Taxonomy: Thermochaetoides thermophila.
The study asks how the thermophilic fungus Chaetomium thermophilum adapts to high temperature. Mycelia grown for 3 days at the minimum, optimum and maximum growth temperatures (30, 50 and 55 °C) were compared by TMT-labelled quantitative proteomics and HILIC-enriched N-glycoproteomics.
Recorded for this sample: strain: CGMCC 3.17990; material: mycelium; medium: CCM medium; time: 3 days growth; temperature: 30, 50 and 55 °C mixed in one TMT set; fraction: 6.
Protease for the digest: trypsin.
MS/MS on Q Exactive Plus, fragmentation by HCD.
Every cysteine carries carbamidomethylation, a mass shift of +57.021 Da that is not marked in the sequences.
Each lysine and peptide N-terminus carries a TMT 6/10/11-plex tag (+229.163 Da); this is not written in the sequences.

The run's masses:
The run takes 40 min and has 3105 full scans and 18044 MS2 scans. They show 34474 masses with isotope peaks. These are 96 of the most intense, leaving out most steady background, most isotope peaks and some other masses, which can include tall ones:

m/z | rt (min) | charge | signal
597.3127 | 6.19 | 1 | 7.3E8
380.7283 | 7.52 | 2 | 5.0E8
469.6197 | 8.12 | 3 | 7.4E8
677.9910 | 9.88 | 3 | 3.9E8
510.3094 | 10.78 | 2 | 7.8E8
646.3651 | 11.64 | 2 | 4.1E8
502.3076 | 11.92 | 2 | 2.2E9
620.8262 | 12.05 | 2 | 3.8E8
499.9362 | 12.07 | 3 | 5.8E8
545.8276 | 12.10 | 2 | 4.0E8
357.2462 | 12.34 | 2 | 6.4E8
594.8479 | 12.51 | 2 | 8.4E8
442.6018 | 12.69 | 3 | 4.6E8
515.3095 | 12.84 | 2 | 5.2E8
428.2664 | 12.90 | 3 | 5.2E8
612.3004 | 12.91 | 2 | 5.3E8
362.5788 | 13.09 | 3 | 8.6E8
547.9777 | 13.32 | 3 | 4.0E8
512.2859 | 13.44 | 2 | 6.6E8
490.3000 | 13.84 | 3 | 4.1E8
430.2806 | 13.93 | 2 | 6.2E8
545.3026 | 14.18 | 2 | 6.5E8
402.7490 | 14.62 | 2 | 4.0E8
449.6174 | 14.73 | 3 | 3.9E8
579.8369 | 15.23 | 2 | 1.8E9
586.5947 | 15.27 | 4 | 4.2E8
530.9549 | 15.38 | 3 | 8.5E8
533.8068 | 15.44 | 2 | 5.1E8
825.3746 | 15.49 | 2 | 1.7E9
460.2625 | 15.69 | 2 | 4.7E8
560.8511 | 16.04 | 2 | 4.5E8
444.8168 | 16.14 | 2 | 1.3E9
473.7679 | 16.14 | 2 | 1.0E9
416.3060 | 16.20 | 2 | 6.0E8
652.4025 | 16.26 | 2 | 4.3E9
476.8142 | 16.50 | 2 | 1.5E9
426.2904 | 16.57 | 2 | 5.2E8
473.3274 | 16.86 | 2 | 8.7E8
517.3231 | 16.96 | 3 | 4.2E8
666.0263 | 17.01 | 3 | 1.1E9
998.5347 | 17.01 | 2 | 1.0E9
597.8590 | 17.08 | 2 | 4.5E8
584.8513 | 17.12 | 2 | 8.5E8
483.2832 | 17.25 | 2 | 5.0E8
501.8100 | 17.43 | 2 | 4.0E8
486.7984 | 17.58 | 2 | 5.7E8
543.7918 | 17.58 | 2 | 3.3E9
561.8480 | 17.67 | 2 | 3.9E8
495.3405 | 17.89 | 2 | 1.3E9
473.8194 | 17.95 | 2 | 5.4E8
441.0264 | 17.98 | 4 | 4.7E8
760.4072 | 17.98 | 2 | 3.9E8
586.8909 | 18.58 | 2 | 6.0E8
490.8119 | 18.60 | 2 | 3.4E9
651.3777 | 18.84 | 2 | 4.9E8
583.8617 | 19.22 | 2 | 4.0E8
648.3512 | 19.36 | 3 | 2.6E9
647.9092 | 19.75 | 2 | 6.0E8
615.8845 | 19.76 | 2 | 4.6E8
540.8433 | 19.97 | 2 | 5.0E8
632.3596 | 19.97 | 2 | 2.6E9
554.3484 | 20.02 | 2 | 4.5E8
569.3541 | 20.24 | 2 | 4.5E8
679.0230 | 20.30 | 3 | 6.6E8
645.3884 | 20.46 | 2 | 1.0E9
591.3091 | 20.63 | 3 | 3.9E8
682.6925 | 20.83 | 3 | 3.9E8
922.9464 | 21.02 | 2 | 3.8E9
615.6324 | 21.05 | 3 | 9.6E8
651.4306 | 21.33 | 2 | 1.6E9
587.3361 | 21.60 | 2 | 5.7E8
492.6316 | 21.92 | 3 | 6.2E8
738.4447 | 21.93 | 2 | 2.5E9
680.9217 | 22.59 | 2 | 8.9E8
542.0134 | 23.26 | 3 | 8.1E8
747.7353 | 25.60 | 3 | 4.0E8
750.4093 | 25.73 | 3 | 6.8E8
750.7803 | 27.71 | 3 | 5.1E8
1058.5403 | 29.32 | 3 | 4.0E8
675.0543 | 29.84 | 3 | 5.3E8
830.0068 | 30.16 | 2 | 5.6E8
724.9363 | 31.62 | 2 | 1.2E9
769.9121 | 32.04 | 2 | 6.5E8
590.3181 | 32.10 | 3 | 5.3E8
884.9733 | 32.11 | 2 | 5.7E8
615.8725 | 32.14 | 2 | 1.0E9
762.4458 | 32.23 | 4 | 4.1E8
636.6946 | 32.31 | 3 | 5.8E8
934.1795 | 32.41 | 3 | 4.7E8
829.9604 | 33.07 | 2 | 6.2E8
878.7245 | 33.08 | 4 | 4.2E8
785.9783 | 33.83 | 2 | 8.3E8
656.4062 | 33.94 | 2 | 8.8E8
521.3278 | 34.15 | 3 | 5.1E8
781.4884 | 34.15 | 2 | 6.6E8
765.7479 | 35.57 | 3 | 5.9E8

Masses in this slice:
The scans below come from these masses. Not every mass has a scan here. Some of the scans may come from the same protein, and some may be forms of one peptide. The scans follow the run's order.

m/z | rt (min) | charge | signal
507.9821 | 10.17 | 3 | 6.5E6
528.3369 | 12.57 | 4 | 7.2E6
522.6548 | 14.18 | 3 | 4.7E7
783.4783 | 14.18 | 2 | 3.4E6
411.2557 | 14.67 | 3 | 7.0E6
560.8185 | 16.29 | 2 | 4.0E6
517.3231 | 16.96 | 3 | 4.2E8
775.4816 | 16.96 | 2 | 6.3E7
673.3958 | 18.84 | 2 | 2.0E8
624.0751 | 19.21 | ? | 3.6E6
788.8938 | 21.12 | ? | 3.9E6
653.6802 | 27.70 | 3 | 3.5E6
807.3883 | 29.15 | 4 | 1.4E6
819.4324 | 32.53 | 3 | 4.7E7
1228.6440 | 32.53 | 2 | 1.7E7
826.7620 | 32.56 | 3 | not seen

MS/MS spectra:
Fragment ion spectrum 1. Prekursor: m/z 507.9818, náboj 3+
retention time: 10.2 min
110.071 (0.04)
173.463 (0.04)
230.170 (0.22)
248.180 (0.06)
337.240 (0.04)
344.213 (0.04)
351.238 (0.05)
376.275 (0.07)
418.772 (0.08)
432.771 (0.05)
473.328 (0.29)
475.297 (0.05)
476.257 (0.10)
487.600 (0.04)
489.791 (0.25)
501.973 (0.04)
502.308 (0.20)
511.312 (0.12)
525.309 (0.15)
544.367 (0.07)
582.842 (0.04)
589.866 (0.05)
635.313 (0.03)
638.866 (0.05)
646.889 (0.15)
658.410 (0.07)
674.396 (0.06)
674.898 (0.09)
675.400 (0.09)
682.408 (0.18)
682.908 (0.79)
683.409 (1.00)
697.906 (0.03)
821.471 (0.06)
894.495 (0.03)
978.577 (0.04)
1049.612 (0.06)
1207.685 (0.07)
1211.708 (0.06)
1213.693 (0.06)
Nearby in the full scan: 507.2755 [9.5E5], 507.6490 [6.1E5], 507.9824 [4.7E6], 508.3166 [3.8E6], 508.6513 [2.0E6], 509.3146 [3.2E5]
Likeliest peptide: NKYNAPK (confidence 0.99)
Fragment matches: {"tag ion": 230.170, "b1": 344.213, "b2^2": 351.238, "y1": 376.275, "b3^2": 432.771, "y2": 473.328, "b4^2": 489.791, "prec-NH3^3": 502.308, "b5^2": 525.309, "y3": 544.367, "y6^2": 589.866, "y4": 658.410, "y5": 821.471, "b4": 978.577, "b5": 1049.612}

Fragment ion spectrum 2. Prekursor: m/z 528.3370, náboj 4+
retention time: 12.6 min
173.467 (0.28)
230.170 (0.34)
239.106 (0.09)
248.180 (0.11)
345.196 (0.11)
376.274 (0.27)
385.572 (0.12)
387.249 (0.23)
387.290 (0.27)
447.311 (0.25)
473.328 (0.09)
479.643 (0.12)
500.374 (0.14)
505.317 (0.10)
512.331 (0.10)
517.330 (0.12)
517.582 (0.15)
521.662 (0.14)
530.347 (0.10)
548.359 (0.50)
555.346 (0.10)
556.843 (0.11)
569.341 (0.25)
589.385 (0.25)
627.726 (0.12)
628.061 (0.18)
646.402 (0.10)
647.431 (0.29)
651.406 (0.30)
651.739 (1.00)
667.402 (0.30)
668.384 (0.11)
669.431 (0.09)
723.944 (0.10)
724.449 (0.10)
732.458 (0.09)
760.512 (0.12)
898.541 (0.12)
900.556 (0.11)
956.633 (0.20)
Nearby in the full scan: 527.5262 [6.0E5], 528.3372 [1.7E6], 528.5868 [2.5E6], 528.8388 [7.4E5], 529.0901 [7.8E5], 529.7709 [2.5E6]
Likeliest peptide: DAKPQRPVIVTAK (confidence 0.99)
Fragment matches: {"tag ion": 230.170, "b1": 345.196, "y1": 376.274, "b6^3": 385.572, "b3^2": 387.249, "y2": 447.311, "b10^3": 521.662, "y3-H2O": 530.347, "y3": 548.359, "b11^3": 555.346, "b6-NH3^2": 569.341, "y12^3": 589.385, "y4": 647.431, "b8-NH3^2": 667.402, "y10^2": 669.431, "b9-NH3^2": 723.944, "b9-NH3^2 iso1": 724.449, "b9^2": 732.458, "y5": 760.512, "y7": 956.633}

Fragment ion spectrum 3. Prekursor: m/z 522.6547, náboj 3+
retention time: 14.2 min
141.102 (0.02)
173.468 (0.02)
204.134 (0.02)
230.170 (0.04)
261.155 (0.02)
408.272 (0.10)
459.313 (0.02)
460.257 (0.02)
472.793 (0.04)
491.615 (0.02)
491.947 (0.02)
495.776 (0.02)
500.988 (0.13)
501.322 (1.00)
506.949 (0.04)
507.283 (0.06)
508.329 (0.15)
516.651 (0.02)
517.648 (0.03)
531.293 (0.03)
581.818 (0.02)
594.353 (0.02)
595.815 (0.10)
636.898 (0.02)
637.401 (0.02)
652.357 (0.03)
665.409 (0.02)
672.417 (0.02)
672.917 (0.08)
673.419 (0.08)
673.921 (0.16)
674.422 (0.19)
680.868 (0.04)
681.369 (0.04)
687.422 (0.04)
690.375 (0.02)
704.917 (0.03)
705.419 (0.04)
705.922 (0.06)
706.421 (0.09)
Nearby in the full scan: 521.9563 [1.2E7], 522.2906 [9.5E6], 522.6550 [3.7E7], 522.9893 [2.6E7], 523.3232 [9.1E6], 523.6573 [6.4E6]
Likeliest peptide: LKDEVM[+15.9949]K (confidence 0.90)
Fragment matches: {"tag ion": 230.170, "b3^2": 408.272, "y2-CH4SO": 459.313, "b4^2": 472.793, "prec-CH4SO^3": 501.322, "prec-H2O^3": 516.651, "y4-CH4SO": 687.422}

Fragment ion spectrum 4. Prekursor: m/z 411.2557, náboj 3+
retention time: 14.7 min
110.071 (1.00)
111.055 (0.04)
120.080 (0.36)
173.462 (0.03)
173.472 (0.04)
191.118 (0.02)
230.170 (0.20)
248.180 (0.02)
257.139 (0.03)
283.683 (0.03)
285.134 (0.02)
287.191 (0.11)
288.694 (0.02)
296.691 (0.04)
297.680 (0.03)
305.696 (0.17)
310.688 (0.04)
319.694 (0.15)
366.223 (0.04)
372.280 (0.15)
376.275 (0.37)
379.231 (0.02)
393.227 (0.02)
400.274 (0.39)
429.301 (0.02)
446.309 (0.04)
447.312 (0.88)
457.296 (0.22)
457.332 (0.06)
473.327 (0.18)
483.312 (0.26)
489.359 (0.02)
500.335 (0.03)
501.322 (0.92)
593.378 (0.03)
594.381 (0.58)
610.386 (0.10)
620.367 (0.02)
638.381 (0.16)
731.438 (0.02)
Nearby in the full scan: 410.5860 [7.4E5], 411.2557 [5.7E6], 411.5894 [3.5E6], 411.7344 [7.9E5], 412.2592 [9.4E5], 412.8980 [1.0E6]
Likeliest peptide: GLTHFAK (confidence 0.99)
Fragment matches: {"immonium H": 110.071, "immonium F": 120.080, "tag ion": 230.170, "int. HF-CO": 257.139, "int. HF": 285.134, "b1": 287.191, "b4-H2O^2": 310.688, "b4^2": 319.694, "y4^2": 366.223, "a2": 372.280, "y1": 376.275, "b5^2": 393.227, "b2": 400.274, "y2-H2O": 429.301, "y2": 447.312, "a3": 473.327, "b3-H2O": 483.312, "b3": 501.322, "y3": 594.381, "a4": 610.386, "b4-H2O": 620.367, "b4": 638.381, "y4": 731.438}

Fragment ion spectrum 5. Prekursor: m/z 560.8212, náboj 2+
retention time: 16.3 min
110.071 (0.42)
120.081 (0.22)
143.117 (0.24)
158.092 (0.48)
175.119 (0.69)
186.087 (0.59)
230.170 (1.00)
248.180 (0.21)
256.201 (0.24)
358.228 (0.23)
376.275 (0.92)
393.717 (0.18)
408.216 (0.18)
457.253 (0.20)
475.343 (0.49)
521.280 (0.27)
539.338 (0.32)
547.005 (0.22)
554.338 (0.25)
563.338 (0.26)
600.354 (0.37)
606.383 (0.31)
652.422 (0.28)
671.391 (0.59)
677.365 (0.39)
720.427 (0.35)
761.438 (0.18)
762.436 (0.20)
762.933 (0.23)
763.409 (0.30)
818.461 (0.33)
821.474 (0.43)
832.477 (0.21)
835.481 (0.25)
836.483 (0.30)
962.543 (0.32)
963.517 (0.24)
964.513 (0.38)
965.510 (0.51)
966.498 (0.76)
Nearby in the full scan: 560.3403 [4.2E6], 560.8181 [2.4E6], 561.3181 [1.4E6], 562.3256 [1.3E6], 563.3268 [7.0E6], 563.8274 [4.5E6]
Likeliest peptide: QLEAFQR (confidence 0.90)
Fragment matches: {"immonium F": 120.081, "y1-NH3": 158.092, "y1": 175.119, "tag ion": 230.170, "b1": 358.228, "y4": 521.280, "b3": 600.354, "b4": 671.391, "y6": 763.409, "b5": 818.461}

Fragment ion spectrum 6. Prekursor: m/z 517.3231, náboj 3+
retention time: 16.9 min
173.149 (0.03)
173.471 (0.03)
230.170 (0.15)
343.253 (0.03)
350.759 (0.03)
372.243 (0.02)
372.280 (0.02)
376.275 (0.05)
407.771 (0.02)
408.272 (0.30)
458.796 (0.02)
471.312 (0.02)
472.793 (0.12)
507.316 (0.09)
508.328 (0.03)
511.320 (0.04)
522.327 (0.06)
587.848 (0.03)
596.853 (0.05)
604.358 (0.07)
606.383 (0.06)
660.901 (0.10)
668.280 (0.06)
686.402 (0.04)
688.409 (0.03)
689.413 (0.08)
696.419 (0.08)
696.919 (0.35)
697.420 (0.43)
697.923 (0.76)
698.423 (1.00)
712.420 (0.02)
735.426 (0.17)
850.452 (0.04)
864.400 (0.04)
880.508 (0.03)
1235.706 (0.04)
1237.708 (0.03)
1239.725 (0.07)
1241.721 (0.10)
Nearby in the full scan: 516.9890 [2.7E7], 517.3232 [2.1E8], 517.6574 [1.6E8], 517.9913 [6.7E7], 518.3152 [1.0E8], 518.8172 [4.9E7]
Likeliest peptide: LKDEVMK (confidence 0.99)
Fragment matches: {"tag ion": 230.170, "b1": 343.253, "b2^2": 350.759, "y1": 376.275, "b3^2": 408.272, "b4^2": 472.793, "y2": 507.316, "prec-H2O^3": 511.320, "b5^2": 522.327, "b6^2": 587.848, "y6^2": 604.358, "y3": 606.383, "y4": 735.426, "y5": 850.452}

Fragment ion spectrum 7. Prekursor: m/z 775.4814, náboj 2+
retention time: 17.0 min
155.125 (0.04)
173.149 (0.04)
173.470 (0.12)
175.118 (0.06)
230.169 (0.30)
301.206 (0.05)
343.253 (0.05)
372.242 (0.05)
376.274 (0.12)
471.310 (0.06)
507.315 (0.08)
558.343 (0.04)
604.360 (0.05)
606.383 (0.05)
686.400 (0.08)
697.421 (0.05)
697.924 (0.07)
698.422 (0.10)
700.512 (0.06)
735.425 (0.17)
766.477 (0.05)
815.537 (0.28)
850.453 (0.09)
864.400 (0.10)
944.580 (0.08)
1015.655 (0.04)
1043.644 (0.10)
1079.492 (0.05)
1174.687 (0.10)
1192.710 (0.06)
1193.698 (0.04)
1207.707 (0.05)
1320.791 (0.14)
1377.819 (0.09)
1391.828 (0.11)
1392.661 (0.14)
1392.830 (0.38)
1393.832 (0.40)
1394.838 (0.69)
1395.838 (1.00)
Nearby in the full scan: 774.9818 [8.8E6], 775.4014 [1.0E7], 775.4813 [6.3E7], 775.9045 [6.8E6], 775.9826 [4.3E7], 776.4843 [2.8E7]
Same neutral mass as scan 6, in a different charge state and at about the same time. Shared peaks include that scan's b1, y1, y2, y3, y4, y5 and y6^2.
Likeliest peptide: LKDEVMK (confidence 0.99)
Fragment matches: {"tag ion": 230.169, "b1": 343.253, "y1": 376.274, "y2": 507.315, "y6^2": 604.360, "y3": 606.383, "b2": 700.512, "y4": 735.425, "prec-H2O^2": 766.477, "b3": 815.537, "y5": 850.453, "b4": 944.580, "a5": 1015.655, "b5": 1043.644, "b6": 1174.687, "y6": 1207.707}
Further peaks fit a co-eluting peptide: AAVSQPVFACDR, charge 2, m/z 775.40; its peaks: y1 175.118, b2 372.242, b3 471.310, b4 558.343, b5 686.400, y7 864.400, y9 1079.492

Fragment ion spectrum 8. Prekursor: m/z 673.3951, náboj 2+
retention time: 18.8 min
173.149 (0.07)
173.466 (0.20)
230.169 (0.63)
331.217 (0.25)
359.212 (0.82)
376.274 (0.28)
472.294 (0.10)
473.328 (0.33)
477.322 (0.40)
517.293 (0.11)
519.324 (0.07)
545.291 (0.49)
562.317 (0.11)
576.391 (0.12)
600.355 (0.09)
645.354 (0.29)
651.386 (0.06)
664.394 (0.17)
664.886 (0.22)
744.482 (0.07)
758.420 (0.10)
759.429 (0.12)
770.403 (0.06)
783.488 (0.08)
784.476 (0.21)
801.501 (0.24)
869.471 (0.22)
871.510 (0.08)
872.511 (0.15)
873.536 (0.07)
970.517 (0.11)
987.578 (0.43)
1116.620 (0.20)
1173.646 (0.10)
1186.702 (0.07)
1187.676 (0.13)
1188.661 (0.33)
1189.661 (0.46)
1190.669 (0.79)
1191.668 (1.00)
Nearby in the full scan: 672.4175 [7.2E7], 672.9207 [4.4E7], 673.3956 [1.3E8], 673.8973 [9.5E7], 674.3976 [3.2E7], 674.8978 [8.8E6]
Likeliest peptide: EWQPVTK (confidence 0.98)
Fragment matches: {"tag ion": 230.169, "a1": 331.217, "b1": 359.212, "y1": 376.274, "y2": 477.322, "a2": 517.293, "b2": 545.291, "y3": 576.391, "a3": 645.354, "prec-H2O^2": 664.394, "prec-NH3^2": 664.886, "b4": 770.403, "y5-H2O": 783.488, "y5-NH3": 784.476, "y5": 801.501, "b5": 869.471, "b6": 970.517, "y6": 987.578}
Further peaks fit a co-eluting peptide: EIQASLPK, charge 2, m/z 672.42; its peaks: b2 472.294, y2 473.328, b3 600.355, y5 744.482, b5 758.420, b6 871.510

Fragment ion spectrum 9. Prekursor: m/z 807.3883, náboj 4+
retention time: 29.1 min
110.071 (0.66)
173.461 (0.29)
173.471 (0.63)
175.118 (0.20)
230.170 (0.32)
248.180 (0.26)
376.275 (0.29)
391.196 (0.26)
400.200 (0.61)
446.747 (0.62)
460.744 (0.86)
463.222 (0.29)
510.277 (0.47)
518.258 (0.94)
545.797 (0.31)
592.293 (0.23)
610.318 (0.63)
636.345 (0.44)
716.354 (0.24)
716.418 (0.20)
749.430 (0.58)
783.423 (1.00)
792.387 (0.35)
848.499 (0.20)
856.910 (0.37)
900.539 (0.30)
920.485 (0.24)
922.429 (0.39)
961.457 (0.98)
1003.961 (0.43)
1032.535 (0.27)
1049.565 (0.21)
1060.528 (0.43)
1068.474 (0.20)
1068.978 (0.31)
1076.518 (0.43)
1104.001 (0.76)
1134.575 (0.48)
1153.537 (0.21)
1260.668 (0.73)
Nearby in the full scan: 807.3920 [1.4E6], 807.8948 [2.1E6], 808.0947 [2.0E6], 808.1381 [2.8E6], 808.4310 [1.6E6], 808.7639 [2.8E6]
Likeliest peptide: YIYGGHVAEYMETLADDDEERYK selected as M+1 (confidence 0.90)
Fragment matches: {"immonium H": 110.071, "tag ion": 230.170, "y1": 376.275, "int. IYGG": 391.196, "b6^2": 460.744, "b7^2": 510.277, "b8^2": 545.797, "y7^2": 592.293, "b9^2": 610.318, "b5": 783.423, "y11^2": 792.387, "y12^2": 856.910, "b6": 920.485, "y13^2": 922.429, "y14^2": 1003.961, "y15^2": 1068.474, "y15^2 iso1": 1068.978, "y16^2": 1104.001, "y17^2": 1153.537}

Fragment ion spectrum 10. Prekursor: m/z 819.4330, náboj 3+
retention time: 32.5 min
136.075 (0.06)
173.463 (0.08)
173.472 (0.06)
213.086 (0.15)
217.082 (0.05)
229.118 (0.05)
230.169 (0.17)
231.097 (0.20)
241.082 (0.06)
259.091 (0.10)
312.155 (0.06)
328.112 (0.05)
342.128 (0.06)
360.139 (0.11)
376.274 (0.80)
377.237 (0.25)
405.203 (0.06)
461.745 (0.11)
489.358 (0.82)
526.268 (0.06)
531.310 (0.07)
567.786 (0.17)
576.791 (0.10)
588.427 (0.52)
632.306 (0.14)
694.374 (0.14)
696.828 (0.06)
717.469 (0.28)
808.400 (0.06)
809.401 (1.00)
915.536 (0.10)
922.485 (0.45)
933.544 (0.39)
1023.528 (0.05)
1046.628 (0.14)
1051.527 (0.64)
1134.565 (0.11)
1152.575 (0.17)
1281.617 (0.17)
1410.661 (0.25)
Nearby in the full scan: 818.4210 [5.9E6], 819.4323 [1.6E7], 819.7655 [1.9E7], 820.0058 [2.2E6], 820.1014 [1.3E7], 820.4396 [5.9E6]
Likeliest peptide: FPGYDIETEELDTEVLK (confidence 0.99)
Fragment matches: {"immonium Y": 136.075, "int. ET-H2O": 213.086, "int. DT": 217.082, "int. DI": 229.118, "tag ion": 230.169, "int. ET": 231.097, "int. EE-H2O": 241.082, "int. EE": 259.091, "int. ETE-H2O": 342.128, "int. ETE": 360.139, "y1": 376.274, "b1": 377.237, "y2": 489.358, "b3": 531.310, "y3": 588.427, "b4": 694.374, "y4": 717.469, "b5": 809.401, "y6-H2O": 915.536, "b6": 922.485, "y6": 933.544, "a7": 1023.528, "y7": 1046.628, "b7": 1051.527, "b8-H2O": 1134.565, "b8": 1152.575, "b9": 1281.617, "b10": 1410.661}

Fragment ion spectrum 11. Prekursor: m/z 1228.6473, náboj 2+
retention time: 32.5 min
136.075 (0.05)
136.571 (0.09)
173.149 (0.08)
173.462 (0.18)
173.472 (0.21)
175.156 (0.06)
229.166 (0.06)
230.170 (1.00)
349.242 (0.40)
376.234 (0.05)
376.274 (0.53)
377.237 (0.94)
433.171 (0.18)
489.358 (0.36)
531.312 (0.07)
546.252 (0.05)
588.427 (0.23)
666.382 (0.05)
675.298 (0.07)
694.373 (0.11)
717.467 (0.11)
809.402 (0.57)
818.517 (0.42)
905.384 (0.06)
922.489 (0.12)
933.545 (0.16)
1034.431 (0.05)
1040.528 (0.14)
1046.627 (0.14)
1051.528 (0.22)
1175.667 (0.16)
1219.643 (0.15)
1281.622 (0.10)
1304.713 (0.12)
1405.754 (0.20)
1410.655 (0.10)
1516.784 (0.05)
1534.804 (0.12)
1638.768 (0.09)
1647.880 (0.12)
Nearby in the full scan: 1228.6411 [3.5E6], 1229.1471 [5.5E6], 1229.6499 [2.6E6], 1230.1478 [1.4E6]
The same neutral mass as scan 10, in a different charge state and at about the same time. Shared peaks include that scan's b9, b10, y1, y2, y3, y4, y6 and y7.
Likeliest peptide: FPGYDIETEELDTEVLK (confidence 0.99)
Fragment matches: {"immonium Y": 136.075, "tag ion": 230.170, "a1": 349.242, "y1": 376.274, "b1": 377.237, "int. PGYD": 433.171, "y2": 489.358, "b3": 531.312, "int. PGYDI": 546.252, "y3": 588.427, "a4": 666.382, "int. PGYDIE": 675.298, "b4": 694.373, "y4": 717.467, "b5": 809.402, "y5": 818.517, "b6": 922.489, "y6": 933.545, "y16^2": 1040.528, "y7": 1046.627, "b7": 1051.528, "y8": 1175.667, "prec-H2O^2": 1219.643, "b9": 1281.622, "y9": 1304.713, "y10": 1405.754, "b10": 1410.655, "y11-H2O": 1516.784, "y11": 1534.804, "b12": 1638.768, "y12": 1647.880}

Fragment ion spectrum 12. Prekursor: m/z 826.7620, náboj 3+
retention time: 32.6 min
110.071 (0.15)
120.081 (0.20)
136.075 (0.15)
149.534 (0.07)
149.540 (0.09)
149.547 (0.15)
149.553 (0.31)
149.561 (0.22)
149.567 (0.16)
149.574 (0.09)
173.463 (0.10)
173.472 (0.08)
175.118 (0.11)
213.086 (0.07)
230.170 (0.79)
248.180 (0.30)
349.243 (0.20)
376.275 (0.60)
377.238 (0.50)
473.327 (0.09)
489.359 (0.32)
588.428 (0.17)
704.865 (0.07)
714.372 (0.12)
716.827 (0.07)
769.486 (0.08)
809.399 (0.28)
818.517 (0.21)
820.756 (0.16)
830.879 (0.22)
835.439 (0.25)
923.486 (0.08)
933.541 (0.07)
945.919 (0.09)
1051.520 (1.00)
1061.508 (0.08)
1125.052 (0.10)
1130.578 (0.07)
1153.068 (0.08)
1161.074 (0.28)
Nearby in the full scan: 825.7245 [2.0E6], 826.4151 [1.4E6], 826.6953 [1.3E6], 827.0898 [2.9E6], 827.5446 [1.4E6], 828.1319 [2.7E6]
Relative to scan 11, this peptide measures about 21.98 Da heavier. Recurring here: that scan's b1, b5, b7, y1, y2, y3, y5 and y6.
Likeliest peptide: FPGYDIETEELDTEVLK, carrying a sodium ion in place of a proton (+21.982 Da) at an undetermined site (confidence 0.90)
Fragment matches: {"immonium F": 120.081, "immonium Y": 136.075, "tag ion": 230.170, "a1": 349.243, "y1": 376.275, "b1": 377.238, "y2": 489.359, "y3": 588.428, "y10^2": 714.372, "b5": 809.399, "y5": 818.517, "prec-H2O^3": 820.756, "y12^2": 835.439, "y6": 933.541, "b7": 1051.520}

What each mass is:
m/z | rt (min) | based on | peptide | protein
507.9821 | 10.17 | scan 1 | NKYNAPK | HT_0063640
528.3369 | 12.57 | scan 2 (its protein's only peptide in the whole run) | DAKPQRPVIVTAK | DUF8035 domain-containing protein (G0S1L1) (rests on one peptide)
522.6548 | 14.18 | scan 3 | LKDEVM[+15.9949]K | Small ribosomal subunit protein uS5 (G0SAV4)
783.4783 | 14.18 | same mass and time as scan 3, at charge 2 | LKDEVM[+15.9949]K | Small ribosomal subunit protein uS5 (G0SAV4)
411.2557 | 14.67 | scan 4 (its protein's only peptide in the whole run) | GLTHFAK | Helicase-like protein (G0S184) (rests on one peptide)
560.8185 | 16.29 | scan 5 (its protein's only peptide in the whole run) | QLEAFQR | Hydrolase-like protein (G0S3X4) (rests on one peptide)
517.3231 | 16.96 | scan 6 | LKDEVMK | Small ribosomal subunit protein uS5 (G0SAV4)
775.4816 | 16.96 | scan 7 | LKDEVMK | Small ribosomal subunit protein uS5 (G0SAV4)
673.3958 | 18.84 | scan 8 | EWQPVTK | Small ribosomal subunit protein uS5 (G0SAV4)
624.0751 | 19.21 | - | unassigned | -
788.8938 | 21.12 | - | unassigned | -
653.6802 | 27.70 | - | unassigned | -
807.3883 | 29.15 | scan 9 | YIYGGHVAEYMETLADDDEERYK selected as M+1 | HT_0063640
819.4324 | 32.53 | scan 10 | FPGYDIETEELDTEVLK | HT_0063640
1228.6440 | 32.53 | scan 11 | FPGYDIETEELDTEVLK | HT_0063640
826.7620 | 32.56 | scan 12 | FPGYDIETEELDTEVLK plus a sodium ion in place of a proton (+21.982 Da), site not determined | HT_0063640

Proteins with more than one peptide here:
- Scans 1, 9, 10, 11 and 12: 3 peptides of Large ribosomal subunit protein uL18 (HT_0063640, G0SEG2, Chaetomium thermophilum). These scans cover residues 42-48, 183-199 and 201-223 of its 304 residues.
- Scans 3, 6, 7 and 8: 2 peptides of Small ribosomal subunit protein uS5 (CTHT_0047910, G0SAV4, Chaetomium thermophilum). These scans cover residues 42-48 and 84-90 of its 263 residues.